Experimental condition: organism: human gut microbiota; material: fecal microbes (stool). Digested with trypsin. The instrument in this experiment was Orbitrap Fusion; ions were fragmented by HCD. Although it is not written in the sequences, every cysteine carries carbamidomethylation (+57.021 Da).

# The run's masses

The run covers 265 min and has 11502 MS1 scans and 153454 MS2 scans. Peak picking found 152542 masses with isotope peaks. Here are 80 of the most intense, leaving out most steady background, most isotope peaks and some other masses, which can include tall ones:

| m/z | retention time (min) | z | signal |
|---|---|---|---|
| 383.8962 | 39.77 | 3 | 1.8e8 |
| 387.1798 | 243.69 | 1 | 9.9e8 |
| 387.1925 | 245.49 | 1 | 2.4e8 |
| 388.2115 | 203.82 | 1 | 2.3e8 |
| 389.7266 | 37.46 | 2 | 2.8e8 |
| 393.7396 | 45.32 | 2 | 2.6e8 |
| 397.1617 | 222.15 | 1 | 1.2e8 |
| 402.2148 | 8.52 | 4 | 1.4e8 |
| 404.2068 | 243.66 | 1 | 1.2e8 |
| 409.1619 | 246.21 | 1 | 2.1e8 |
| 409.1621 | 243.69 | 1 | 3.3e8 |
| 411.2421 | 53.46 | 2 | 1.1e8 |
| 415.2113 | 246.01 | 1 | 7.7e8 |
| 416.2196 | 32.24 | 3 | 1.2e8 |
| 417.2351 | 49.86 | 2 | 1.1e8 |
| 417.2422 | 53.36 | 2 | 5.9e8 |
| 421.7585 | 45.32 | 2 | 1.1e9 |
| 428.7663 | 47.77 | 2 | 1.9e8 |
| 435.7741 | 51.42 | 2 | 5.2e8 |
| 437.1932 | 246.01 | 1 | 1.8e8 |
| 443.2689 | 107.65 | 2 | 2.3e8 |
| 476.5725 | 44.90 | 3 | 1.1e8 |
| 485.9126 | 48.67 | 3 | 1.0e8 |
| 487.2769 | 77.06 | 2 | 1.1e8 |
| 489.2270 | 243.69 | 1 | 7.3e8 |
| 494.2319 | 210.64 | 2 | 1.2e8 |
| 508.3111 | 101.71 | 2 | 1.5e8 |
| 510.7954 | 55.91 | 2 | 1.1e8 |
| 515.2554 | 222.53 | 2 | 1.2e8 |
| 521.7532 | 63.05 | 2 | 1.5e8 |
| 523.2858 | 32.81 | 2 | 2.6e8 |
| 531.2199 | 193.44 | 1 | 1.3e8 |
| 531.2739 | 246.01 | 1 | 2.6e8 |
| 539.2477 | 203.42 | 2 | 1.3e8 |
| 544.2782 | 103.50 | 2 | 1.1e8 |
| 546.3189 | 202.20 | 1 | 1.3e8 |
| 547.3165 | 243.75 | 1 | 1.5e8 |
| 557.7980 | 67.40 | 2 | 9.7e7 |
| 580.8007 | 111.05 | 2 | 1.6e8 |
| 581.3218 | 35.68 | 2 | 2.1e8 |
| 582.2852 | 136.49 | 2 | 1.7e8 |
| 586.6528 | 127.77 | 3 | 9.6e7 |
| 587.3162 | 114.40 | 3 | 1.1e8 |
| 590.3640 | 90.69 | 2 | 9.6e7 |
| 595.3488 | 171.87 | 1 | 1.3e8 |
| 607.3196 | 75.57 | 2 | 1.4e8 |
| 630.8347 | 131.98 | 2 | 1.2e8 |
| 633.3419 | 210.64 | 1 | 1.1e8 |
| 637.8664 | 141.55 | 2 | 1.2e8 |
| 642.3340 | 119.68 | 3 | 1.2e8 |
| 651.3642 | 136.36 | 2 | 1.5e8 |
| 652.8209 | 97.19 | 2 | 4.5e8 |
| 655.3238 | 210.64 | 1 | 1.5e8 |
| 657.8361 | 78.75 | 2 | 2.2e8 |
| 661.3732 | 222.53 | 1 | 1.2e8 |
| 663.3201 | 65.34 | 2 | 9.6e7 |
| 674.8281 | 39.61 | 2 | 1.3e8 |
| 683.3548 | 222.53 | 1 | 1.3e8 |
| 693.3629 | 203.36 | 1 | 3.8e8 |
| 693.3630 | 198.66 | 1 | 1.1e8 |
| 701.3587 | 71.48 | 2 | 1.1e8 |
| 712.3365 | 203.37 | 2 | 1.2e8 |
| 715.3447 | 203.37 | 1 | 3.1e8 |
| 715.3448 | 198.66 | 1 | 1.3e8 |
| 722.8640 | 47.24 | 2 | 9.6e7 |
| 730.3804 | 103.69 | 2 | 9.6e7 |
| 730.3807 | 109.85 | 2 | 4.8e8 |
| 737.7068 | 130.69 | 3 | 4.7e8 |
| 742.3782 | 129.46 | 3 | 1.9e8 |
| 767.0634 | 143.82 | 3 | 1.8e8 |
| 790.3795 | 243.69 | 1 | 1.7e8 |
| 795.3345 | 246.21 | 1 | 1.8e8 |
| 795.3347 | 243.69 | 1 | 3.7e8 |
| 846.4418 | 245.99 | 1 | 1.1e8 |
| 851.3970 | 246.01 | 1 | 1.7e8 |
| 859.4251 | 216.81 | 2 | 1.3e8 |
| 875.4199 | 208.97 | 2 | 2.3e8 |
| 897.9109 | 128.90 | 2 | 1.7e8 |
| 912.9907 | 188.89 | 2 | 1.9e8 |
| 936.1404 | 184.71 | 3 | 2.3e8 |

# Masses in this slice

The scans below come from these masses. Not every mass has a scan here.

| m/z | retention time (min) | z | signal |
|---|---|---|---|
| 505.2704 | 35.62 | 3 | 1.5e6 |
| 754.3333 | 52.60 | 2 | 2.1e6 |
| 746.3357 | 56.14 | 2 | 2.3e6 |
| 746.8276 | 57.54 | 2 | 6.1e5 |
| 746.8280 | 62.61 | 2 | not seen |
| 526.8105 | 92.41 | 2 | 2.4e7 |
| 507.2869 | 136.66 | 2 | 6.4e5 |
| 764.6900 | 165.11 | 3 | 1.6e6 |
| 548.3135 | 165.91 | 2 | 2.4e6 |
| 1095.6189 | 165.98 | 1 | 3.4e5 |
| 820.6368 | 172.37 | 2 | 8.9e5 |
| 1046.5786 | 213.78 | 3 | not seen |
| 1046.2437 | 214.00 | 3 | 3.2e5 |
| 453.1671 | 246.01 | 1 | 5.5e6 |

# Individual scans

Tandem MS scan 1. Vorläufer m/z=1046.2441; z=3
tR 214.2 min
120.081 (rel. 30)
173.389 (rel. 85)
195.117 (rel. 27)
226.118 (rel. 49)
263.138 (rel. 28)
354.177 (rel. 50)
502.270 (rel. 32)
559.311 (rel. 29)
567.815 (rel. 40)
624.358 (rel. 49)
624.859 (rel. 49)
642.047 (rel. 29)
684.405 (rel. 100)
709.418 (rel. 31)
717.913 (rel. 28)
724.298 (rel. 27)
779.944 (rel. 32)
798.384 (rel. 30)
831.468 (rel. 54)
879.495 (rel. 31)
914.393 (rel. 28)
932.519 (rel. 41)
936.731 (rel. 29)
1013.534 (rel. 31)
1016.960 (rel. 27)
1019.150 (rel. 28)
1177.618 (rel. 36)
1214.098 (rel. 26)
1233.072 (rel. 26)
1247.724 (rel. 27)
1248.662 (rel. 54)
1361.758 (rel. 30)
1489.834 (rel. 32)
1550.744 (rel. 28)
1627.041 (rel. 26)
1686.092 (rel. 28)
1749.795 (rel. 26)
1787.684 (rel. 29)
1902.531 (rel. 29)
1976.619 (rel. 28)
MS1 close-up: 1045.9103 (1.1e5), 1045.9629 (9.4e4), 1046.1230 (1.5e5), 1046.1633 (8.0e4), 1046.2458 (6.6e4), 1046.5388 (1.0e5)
Labelled peaks: 684.405 -> y6, 831.468 -> y7, 932.519 -> y8, 1177.618 -> y11, 1248.662 -> y12, 1361.758 -> y13, 567.815 -> b12²⁺, 1247.724 -> b13, 624.358 -> b13²⁺, 709.418 -> b15²⁺, 502.270 -> b11-H2O²⁺, 559.311 -> b12-NH3²⁺, 779.944 -> b17-NH3²⁺, 879.495 -> b20-NH3²⁺, 226.118 -> int(PGA), 120.081 -> immonium F, 624.859 -> b13²⁺ M+1
Suggested sequence: RPGADVGPVATLLIGSAAGAIASSATFPLEVAR via the M+1 peak
Probability: 90%

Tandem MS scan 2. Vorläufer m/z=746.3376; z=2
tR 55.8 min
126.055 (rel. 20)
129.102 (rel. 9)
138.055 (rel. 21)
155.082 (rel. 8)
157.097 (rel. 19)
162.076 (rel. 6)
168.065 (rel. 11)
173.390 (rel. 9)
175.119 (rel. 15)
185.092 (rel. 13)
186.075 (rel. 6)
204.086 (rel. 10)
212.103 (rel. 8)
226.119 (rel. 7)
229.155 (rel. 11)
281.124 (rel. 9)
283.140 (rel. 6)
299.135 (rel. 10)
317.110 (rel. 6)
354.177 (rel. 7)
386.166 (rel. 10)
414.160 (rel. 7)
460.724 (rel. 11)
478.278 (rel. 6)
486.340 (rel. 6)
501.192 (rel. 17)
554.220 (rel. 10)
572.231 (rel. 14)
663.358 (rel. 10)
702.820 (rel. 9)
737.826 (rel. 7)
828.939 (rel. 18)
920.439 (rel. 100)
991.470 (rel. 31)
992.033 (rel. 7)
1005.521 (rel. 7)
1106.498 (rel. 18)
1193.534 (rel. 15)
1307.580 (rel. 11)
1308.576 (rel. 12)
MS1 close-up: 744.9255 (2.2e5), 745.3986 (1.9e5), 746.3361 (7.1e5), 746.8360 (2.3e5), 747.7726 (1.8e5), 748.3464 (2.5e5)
Labelled peaks: 175.119 -> y1, 478.278 -> y4, 663.358 -> y6, 920.439 -> y8, 460.724 -> y8²⁺, 991.470 -> y9, 1106.498 -> y10, 1193.534 -> y11, 1307.580 -> y12, 702.820 -> y13²⁺, 185.092 -> b2, 299.135 -> b3, 386.166 -> b4, 501.192 -> b5, 572.231 -> b6, 281.124 -> b3-H2O, 554.220 -> b6-H2O, 157.097 -> a2, 737.826 -> p-NH3²⁺, 212.103 -> int(PN), 317.110 -> int(NSD), 414.160 -> int(PNSD), 1308.576 -> y12 M+1
Suggested sequence: SPNSDAPCANGVFR
Probability: 99%

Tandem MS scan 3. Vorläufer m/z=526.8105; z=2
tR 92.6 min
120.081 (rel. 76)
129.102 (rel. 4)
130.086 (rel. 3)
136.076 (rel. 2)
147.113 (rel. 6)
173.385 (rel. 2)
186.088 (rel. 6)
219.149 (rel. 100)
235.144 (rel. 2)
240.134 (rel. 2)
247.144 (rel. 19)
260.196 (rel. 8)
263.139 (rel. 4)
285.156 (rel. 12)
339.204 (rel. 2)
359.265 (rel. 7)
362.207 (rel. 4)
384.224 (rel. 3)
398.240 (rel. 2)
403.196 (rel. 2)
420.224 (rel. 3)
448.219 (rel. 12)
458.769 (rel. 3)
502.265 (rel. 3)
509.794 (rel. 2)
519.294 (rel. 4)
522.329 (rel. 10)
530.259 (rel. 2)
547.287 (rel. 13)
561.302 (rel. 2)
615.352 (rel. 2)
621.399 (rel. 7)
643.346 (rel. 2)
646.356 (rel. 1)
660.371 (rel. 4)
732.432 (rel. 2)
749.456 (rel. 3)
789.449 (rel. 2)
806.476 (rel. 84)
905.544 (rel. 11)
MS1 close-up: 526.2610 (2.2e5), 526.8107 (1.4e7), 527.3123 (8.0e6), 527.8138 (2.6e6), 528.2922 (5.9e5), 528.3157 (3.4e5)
Labelled peaks: 147.113 -> y1, 260.196 -> y2, 359.265 -> y3, 522.329 -> y4, 621.399 -> y5, 749.456 -> y6, 806.476 -> y7, 905.544 -> y8, 247.144 -> b2, 129.102 -> y1-H2O, 130.086 -> y1-NH3, 732.432 -> y6-NH3, 789.449 -> y7-NH3, 219.149 -> a2, 186.088 -> int(GQ), 235.144 -> int(VY-CO), 263.139 -> int(VY), 285.156 -> int(VGQ), 362.207 -> int(VYV), 384.224 -> int(VGQV), 448.219 -> int(GQVY), 120.081 -> immonium F, 136.076 -> immonium Y
Suggested sequence: FVGQVYVLK
Probability: 99%

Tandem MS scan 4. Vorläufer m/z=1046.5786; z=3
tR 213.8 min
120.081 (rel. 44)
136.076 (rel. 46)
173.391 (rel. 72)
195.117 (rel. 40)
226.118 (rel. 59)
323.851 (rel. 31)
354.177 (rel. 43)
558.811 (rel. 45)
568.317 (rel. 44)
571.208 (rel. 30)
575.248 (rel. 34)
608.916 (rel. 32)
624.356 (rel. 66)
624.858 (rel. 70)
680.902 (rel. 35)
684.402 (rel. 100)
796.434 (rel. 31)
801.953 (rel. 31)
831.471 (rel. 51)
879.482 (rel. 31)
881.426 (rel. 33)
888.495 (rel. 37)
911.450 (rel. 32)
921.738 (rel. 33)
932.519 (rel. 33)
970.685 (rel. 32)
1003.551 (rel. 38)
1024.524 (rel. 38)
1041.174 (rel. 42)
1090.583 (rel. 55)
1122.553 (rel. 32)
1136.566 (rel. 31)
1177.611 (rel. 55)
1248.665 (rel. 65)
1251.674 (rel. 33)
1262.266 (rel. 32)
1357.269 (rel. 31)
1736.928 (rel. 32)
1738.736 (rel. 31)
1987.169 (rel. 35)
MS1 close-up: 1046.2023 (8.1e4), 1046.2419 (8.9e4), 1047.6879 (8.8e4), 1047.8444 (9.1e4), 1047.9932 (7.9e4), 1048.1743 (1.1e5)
Labelled peaks: 684.402 -> y6, 831.471 -> y7, 932.519 -> y8, 1003.551 -> y9, 1090.583 -> y10, 1177.611 -> y11, 1248.665 -> y12, 624.356 -> b13²⁺, 680.902 -> b14²⁺, 558.811 -> b12-H2O²⁺, 879.482 -> b20-NH3²⁺, 226.118 -> int(PGA), 120.081 -> immonium F, 624.858 -> b13²⁺ M+1
Suggested sequence: RPGADVGPVATLLIGSAAGAIASSATFPLEVAR via the M+2 peak
Probability: 90%

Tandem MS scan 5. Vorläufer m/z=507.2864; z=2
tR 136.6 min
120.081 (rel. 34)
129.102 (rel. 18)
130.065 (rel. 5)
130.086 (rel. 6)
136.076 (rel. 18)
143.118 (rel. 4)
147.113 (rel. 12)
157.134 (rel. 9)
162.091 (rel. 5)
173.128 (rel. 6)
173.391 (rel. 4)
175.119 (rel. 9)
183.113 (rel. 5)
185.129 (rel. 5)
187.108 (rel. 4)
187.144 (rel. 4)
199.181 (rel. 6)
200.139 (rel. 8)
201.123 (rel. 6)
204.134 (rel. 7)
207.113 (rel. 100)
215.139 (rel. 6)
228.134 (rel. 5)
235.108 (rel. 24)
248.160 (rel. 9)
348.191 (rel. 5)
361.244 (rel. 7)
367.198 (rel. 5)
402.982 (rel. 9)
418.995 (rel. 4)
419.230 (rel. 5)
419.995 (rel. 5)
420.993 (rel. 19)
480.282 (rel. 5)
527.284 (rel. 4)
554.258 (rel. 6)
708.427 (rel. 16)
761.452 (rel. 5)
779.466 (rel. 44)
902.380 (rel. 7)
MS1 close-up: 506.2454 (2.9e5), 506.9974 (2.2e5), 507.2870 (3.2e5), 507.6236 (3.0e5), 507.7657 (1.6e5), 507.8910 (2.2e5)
Labelled peaks: 147.113 -> y1, 248.160 -> y2, 361.244 -> y3, 708.427 -> y6, 779.466 -> y7, 235.108 -> b2, 129.102 -> y1-H2O, 130.086 -> y1-NH3, 761.452 -> y7-H2O, 207.113 -> a2, 173.128 -> int(SI-CO), 183.113 -> int(SI-H2O), 187.144 -> int(LT-CO), 201.123 -> int(SI), 215.139 -> int(LT), 348.191 -> int(SIF), 419.230 -> int(FASI), 120.081 -> immonium F
Suggested sequence: SFASIFLTK
Probability: 99%

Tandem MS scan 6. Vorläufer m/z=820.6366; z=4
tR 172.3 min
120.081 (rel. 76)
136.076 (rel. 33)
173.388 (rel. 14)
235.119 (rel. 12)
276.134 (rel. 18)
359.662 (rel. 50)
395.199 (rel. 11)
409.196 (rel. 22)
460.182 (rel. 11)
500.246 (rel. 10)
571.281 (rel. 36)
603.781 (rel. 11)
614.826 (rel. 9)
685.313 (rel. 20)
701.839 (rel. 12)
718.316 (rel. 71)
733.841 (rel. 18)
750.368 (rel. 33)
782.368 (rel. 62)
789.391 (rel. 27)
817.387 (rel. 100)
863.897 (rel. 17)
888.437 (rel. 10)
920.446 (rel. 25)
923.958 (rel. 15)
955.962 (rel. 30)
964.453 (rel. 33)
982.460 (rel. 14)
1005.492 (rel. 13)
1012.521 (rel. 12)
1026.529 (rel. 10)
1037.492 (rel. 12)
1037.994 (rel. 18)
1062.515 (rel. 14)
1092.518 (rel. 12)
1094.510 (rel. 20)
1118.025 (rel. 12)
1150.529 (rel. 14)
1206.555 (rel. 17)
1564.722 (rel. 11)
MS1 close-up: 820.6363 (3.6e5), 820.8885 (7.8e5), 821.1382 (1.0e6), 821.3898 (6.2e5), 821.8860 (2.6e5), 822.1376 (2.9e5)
Labelled peaks: 733.841 -> y13²⁺, 782.368 -> y14²⁺, 863.897 -> y15²⁺, 920.446 -> y16²⁺, 955.962 -> y17²⁺, 1037.492 -> y18²⁺, 1094.510 -> y19²⁺, 500.246 -> b4, 571.281 -> b5, 718.316 -> b6, 359.662 -> b6²⁺, 817.387 -> b7, 409.196 -> b7²⁺, 964.453 -> b8, 1092.518 -> b9, 1206.555 -> b10, 603.781 -> b10²⁺, 685.313 -> b11²⁺, 789.391 -> a7, 235.119 -> int(PH), 276.134 -> int(FQ), 120.081 -> immonium F, 136.076 -> immonium Y, 1037.994 -> y18²⁺ M+1
Suggested sequence: DRDIAM[Oxidation]VFQNYALYPHMTVADNM[Dioxidation]GFALK
Probability: 20%
Other candidates: DRDIAM[Oxidation]VFQNYALYPHM[Dioxidation]TVADNMGFALK, probability 15%; none of these, probability 65%
Localization is not certain.

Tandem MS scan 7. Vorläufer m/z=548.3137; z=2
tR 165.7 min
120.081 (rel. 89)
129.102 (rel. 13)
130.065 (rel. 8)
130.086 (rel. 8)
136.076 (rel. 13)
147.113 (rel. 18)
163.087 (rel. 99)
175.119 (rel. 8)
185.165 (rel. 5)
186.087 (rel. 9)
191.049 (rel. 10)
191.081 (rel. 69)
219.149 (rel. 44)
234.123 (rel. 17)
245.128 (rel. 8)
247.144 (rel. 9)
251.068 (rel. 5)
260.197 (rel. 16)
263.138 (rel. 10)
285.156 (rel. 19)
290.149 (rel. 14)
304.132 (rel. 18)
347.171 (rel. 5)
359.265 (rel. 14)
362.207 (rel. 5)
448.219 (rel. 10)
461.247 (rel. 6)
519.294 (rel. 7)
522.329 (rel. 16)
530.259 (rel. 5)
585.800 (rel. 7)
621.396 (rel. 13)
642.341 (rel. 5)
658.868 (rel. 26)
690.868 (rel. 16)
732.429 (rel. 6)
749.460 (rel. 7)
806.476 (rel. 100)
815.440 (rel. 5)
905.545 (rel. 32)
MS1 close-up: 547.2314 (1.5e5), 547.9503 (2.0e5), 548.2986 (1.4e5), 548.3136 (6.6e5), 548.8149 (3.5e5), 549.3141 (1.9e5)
Relative to scan 3, this peptide measures about 43.01 Da heavier. Shared peaks include that scan's y1, y2, y3, y4, y5, y6, y7 and y8. Shifted by that mass: that scan's b2 to 290.149.
Labelled peaks: 147.113 -> y1, 260.197 -> y2, 359.265 -> y3, 522.329 -> y4, 621.396 -> y5, 749.460 -> y6, 806.476 -> y7, 905.545 -> y8, 191.081 -> b1, 290.149 -> b2, 347.171 -> b3, 129.102 -> y1-H2O, 130.086 -> y1-NH3, 732.429 -> y6-NH3, 163.087 -> a1, 186.087 -> int(GQ), 263.138 -> int(VY), 285.156 -> int(VGQ), 362.207 -> int(VYV), 448.219 -> int(GQVY), 120.081 -> immonium F, 136.076 -> immonium Y
Suggested sequence: [Carbamyl]-FVGQVYVLK
Probability: 90%

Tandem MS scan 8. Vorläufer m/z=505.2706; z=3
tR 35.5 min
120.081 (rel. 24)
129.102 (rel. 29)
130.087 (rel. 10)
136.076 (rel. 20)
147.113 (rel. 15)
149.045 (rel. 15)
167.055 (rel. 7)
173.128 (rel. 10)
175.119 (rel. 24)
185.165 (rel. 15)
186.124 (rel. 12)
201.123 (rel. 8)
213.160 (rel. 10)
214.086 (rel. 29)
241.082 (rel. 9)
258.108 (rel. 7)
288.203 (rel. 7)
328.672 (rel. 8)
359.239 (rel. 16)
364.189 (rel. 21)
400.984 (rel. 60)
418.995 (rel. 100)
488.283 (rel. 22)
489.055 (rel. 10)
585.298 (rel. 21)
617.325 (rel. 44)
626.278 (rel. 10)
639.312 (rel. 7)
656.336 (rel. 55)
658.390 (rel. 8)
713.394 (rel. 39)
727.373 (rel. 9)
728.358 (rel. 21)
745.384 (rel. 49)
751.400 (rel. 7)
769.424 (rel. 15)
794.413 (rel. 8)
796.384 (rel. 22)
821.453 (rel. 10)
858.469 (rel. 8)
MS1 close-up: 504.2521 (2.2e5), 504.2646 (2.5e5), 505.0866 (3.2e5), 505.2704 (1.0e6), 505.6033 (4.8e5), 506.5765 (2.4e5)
Labelled peaks: 175.119 -> y1, 288.203 -> y2, 359.239 -> y3, 488.283 -> y4, 617.325 -> y5, 745.384 -> y6, 858.469 -> y7, 585.298 -> b5, 656.336 -> b6, 328.672 -> b6²⁺, 769.424 -> b7, 727.373 -> y6-H2O, 728.358 -> y6-NH3, 364.189 -> y6-H2O²⁺, 120.081 -> b2-H2O²⁺, 639.312 -> b6-NH3, 258.108 -> int(QE)
Suggested sequence: KQAQEAIQEEAIR
Probability: 99%

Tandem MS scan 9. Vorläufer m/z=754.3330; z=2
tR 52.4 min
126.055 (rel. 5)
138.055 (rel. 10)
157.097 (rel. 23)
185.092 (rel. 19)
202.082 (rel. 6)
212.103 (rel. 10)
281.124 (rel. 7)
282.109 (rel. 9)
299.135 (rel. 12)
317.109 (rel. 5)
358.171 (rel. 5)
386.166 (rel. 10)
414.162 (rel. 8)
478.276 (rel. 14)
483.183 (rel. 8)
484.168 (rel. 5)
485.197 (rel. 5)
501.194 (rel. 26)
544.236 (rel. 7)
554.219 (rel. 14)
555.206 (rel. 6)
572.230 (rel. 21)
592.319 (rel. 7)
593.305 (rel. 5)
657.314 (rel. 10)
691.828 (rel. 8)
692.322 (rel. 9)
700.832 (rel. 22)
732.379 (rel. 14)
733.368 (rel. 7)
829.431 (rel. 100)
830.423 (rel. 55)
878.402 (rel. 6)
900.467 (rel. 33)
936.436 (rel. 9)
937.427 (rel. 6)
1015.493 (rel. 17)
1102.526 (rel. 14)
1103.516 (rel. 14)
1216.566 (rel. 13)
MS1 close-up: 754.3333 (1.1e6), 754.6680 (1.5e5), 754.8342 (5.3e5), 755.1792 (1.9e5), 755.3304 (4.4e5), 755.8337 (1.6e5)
Compared with scan 2, this peptide measures about 15.99 Da heavier. Recurring here: scan 2's b2, b3, b4, b5, b6 and y4. Moved by the same mass: scan 2's y8 to 936.436.
Labelled peaks: 478.276 -> y4, 592.319 -> y5, 936.436 -> y8, 185.092 -> b2, 299.135 -> b3, 386.166 -> b4, 501.194 -> b5, 572.230 -> b6, 281.124 -> b3-H2O, 282.109 -> b3-NH3, 483.183 -> b5-H2O, 484.168 -> b5-NH3, 554.219 -> b6-H2O, 555.206 -> b6-NH3, 157.097 -> a2, 358.171 -> a4, 544.236 -> a6, 317.109 -> int(NSD), 414.162 -> int(PNSD), 485.197 -> int(PNSDA)
Suggested sequence: SPNSDAP[Oxidation]CANGVFR
Probability: 75%
Other candidates: none of these, probability 25%

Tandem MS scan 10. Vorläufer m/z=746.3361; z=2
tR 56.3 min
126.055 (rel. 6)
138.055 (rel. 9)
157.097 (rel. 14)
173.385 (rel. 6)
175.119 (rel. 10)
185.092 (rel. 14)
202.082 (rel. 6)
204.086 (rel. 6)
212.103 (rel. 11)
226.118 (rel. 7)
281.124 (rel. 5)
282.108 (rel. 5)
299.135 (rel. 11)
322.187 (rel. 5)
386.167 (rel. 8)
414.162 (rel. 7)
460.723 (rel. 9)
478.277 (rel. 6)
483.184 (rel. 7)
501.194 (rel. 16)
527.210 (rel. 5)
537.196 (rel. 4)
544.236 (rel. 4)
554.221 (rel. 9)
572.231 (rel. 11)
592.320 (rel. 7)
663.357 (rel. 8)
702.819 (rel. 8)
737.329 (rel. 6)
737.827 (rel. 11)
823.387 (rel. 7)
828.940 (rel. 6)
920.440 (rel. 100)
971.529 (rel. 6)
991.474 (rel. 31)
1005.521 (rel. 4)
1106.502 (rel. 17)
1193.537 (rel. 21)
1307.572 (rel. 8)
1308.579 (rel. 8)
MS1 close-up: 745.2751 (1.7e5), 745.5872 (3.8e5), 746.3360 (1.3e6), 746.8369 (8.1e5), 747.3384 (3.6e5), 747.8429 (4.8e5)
The same precursor as scan 2 and at about the same time. Recurring here: scan 2's y6, y8, y8²⁺, y9, y10, y11, y12 and y13²⁺.
Labelled peaks: 175.119 -> y1, 322.187 -> y2, 478.277 -> y4, 592.320 -> y5, 663.357 -> y6, 823.387 -> y7, 920.440 -> y8, 460.723 -> y8²⁺, 991.474 -> y9, 1106.502 -> y10, 1193.537 -> y11, 1307.572 -> y12, 702.819 -> y13²⁺, 185.092 -> b2, 299.135 -> b3, 386.167 -> b4, 501.194 -> b5, 572.231 -> b6, 281.124 -> b3-H2O, 282.108 -> b3-NH3, 483.184 -> b5-H2O, 554.221 -> b6-H2O, 157.097 -> a2, 544.236 -> a6, 737.329 -> p-H2O²⁺, 737.827 -> p-NH3²⁺, 202.082 -> int(NS), 212.103 -> int(PN), 414.162 -> int(PNSD), 1308.579 -> y12 M+1
Suggested sequence: SPNSDAPCANGVFR
Probability: 99%

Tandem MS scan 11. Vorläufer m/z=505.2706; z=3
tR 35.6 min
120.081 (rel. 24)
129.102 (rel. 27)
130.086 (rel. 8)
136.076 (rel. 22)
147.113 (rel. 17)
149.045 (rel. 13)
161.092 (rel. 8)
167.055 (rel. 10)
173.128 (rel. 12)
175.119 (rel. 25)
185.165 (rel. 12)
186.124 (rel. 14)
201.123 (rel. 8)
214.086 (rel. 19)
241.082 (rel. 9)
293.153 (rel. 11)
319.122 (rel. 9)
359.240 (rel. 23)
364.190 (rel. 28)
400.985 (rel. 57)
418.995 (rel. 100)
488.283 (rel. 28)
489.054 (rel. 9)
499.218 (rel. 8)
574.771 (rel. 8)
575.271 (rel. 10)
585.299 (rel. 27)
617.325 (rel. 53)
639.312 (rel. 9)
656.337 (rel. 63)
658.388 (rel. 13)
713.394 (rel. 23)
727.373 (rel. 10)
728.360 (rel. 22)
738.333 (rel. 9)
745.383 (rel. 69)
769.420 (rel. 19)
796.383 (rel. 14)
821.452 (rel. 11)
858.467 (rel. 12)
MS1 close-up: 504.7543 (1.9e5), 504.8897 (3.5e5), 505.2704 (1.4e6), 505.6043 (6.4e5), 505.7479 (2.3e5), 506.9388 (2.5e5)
Same precursor as scan 8 and at about the same time. The peaks in common include that scan's b6, b7, y1, y3, y4, y5, y6 and y7.
Labelled peaks: 175.119 -> y1, 359.240 -> y3, 488.283 -> y4, 617.325 -> y5, 745.383 -> y6, 858.467 -> y7, 585.299 -> b5, 293.153 -> b5²⁺, 656.337 -> b6, 769.420 -> b7, 727.373 -> y6-H2O, 728.360 -> y6-NH3, 364.190 -> y6-H2O²⁺, 120.081 -> b2-H2O²⁺, 639.312 -> b6-NH3
Suggested sequence: KQAQEAIQEEAIR
Probability: 99%

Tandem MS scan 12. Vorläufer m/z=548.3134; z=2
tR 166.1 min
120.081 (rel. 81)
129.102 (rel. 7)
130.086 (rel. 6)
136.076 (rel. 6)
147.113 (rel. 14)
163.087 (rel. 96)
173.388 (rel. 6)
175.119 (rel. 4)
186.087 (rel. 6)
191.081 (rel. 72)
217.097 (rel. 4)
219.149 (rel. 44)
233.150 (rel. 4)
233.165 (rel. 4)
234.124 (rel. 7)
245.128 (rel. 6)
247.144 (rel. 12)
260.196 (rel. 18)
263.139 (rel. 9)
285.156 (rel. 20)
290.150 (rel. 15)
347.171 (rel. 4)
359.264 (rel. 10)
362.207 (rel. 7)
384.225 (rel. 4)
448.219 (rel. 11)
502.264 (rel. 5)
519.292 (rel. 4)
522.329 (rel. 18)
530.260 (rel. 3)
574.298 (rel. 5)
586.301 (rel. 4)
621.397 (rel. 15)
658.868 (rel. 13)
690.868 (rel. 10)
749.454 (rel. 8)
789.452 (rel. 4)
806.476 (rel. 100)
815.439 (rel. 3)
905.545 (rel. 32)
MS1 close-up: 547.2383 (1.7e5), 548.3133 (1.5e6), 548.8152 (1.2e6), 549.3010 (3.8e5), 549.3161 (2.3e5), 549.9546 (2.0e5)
Same precursor as scan 7 and at about the same time. Recurring here: that scan's y1, y2, y3, y4, y5, y6, y7 and y8.
Labelled peaks: 147.113 -> y1, 260.196 -> y2, 359.264 -> y3, 522.329 -> y4, 621.397 -> y5, 749.454 -> y6, 806.476 -> y7, 905.545 -> y8, 191.081 -> b1, 290.150 -> b2, 347.171 -> b3, 574.298 -> b5, 129.102 -> y1-H2O, 130.086 -> y1-NH3, 789.452 -> y7-NH3, 163.087 -> a1, 186.087 -> int(GQ), 263.139 -> int(VY), 285.156 -> int(VGQ), 362.207 -> int(VYV), 384.225 -> int(VGQV), 448.219 -> int(GQVY), 120.081 -> immonium F, 136.076 -> immonium Y
Suggested sequence: [Carbamyl]-FVGQVYVLK
Probability: 90%

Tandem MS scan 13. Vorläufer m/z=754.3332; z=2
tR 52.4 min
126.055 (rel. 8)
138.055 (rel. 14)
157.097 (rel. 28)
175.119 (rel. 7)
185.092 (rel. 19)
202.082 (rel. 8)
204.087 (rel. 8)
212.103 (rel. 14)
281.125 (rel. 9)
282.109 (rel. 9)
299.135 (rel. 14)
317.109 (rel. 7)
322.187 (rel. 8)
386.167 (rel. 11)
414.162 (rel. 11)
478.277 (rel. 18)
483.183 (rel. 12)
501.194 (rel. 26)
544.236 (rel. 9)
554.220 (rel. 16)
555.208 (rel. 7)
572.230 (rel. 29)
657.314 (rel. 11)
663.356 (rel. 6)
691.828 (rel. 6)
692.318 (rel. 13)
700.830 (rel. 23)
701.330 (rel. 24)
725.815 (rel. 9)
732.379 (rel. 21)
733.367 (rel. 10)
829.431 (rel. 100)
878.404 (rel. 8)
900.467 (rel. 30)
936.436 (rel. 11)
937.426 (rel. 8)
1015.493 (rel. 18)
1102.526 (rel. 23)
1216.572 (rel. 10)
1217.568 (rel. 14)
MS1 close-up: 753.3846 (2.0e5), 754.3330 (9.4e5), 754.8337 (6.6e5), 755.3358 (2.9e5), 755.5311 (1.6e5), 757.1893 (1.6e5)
Compared with scan 2, the neutral mass is about 15.99 Da heavier. The peaks in common include that scan's b2, b3, b4, b5, b6, y1, y4 and y6. Shifted by that mass: that scan's y8 to 936.436.
Labelled peaks: 175.119 -> y1, 322.187 -> y2, 478.277 -> y4, 663.356 -> y6, 936.436 -> y8, 185.092 -> b2, 299.135 -> b3, 386.167 -> b4, 501.194 -> b5, 572.230 -> b6, 281.125 -> b3-H2O, 282.109 -> b3-NH3, 483.183 -> b5-H2O, 554.220 -> b6-H2O, 555.208 -> b6-NH3, 157.097 -> a2, 544.236 -> a6, 317.109 -> int(NSD), 414.162 -> int(PNSD)
Suggested sequence: SPNSDAP[Oxidation]CANGVFR
Probability: 90%

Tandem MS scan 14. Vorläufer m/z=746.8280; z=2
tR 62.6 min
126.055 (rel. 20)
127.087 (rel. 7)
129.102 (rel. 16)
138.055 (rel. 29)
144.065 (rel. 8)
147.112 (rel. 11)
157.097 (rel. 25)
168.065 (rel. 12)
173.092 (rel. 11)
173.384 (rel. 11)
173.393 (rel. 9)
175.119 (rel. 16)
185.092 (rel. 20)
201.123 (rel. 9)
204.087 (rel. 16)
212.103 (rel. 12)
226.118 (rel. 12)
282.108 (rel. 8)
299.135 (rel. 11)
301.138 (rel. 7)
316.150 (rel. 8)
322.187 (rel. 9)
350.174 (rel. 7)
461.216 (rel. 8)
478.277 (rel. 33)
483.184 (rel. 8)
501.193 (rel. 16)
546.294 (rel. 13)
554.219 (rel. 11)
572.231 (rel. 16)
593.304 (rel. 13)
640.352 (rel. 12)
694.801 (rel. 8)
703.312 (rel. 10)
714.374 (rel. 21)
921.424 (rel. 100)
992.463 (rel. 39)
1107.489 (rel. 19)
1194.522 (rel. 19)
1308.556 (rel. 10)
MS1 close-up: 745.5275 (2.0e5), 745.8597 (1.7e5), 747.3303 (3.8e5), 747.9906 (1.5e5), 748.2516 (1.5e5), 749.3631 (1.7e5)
Compared with scan 2, this peptide measures about 0.98 Da heavier. Recurring here: scan 2's b2, b3, b5, b6, y1 and y4. Shifted by that mass, divided by the ion's charge: that scan's y8 to 921.424, y8²⁺ to 461.216, y9 to 992.463, y10 to 1107.489, y11 to 1194.522.
Labelled peaks: 175.119 -> y1, 322.187 -> y2, 478.277 -> y4, 593.304 -> y5, 921.424 -> y8, 461.216 -> y8²⁺, 992.463 -> y9, 1107.489 -> y10, 1194.522 -> y11, 1308.556 -> y12, 703.312 -> y13²⁺, 185.092 -> b2, 299.135 -> b3, 501.193 -> b5, 572.231 -> b6, 694.801 -> y13-NH3²⁺, 282.108 -> b3-NH3, 483.184 -> b5-H2O, 554.219 -> b6-H2O, 157.097 -> a2, 212.103 -> int(PN)
Suggested sequence: SPNSDAPCAN[Deamidated]GVFR
Probability: 99%

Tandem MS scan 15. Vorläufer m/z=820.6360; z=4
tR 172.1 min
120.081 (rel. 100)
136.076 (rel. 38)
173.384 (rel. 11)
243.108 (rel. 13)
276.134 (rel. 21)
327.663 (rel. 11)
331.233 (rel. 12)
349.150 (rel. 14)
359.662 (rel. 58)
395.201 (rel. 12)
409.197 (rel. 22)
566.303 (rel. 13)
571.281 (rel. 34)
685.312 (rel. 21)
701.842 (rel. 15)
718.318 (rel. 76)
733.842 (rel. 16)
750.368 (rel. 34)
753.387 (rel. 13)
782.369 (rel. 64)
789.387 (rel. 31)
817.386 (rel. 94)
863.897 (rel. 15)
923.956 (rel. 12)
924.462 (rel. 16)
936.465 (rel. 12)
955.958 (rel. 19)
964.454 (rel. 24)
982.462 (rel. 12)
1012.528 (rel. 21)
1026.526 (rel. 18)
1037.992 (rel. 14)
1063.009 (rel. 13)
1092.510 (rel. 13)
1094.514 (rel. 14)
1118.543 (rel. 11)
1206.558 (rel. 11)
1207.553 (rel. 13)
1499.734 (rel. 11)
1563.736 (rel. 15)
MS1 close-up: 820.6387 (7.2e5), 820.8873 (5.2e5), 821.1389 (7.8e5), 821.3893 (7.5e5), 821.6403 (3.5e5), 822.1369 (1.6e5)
Labelled peaks: 331.233 -> y3, 733.842 -> y13²⁺, 1563.736 -> y14, 782.369 -> y14²⁺, 863.897 -> y15²⁺, 955.958 -> y17²⁺, 1094.514 -> y19²⁺, 571.281 -> b5, 718.318 -> b6, 359.662 -> b6²⁺, 817.386 -> b7, 409.197 -> b7²⁺, 964.454 -> b8, 1092.510 -> b9, 1206.558 -> b10, 685.312 -> b11²⁺, 753.387 -> b7-CH4SO, 789.387 -> a7, 936.465 -> a8, 243.108 -> int(QN), 276.134 -> int(FQ), 349.150 -> int(NYA), 120.081 -> immonium F, 136.076 -> immonium Y, 1207.553 -> b10 M+1
Suggested sequence: DRDIAM[Oxidation]VFQNYALYPHMTVADNM[Dioxidation]GFALK
Probability: 20%
Other candidates: DRDIAM[Oxidation]VFQNYALYPHM[Dioxidation]TVADNMGFALK, probability 15%; none of these, probability 65%
Localization is not certain.

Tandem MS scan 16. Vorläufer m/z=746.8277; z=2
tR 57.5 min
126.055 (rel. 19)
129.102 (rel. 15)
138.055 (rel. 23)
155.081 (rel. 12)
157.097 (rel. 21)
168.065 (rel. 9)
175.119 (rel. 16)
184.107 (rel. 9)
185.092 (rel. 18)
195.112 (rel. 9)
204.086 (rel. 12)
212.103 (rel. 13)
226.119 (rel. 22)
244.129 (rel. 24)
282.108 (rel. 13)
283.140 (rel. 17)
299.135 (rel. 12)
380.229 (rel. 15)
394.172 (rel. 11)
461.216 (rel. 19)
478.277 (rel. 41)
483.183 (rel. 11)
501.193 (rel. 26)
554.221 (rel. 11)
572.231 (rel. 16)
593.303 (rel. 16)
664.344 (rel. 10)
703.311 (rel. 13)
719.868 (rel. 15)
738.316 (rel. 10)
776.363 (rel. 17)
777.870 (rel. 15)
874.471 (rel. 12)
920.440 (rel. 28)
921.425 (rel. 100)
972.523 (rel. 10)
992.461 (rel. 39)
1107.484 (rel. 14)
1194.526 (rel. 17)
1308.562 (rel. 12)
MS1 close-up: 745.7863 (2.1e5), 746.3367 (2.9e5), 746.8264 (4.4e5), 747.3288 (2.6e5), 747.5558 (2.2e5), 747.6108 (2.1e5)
The same precursor as scan 14, but 5 min earlier. Shared peaks include that scan's y5, y8, y8²⁺, y9, y10, y11, y12 and y13²⁺.
Labelled peaks: 175.119 -> y1, 478.277 -> y4, 593.303 -> y5, 664.344 -> y6, 921.425 -> y8, 461.216 -> y8²⁺, 992.461 -> y9, 1107.484 -> y10, 1194.526 -> y11, 1308.562 -> y12, 703.311 -> y13²⁺, 185.092 -> b2, 299.135 -> b3, 501.193 -> b5, 572.231 -> b6, 282.108 -> b3-NH3, 483.183 -> b5-H2O, 554.221 -> b6-H2O, 157.097 -> a2, 738.316 -> p-NH3²⁺, 184.107 -> int(PN-CO), 212.103 -> int(PN)
Suggested sequence: SPNSDAPCAN[Deamidated]GVFR
Probability: 99%

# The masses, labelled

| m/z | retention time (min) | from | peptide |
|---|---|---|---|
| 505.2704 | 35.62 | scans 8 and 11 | KQAQEAIQEEAIR |
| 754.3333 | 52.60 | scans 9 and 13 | SPNSDAP[Oxidation]CANGVFR |
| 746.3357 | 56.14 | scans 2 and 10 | SPNSDAPCANGVFR |
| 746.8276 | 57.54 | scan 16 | SPNSDAPCAN[Deamidated]GVFR |
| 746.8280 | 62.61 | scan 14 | SPNSDAPCAN[Deamidated]GVFR |
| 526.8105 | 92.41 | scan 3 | FVGQVYVLK |
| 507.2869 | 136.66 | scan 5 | SFASIFLTK |
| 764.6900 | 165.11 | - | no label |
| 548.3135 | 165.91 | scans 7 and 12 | [Carbamyl]-FVGQVYVLK |
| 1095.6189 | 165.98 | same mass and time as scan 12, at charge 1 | [Carbamyl]-FVGQVYVLK |
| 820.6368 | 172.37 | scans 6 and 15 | DRDIAM[Oxidation]VFQNYALYPHMTVADNM[Dioxidation]GFALK (only a guess) |
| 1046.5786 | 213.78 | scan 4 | RPGADVGPVATLLIGSAAGAIASSATFPLEVAR via the M+2 peak |
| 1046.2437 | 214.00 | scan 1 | RPGADVGPVATLLIGSAAGAIASSATFPLEVAR via the M+1 peak |
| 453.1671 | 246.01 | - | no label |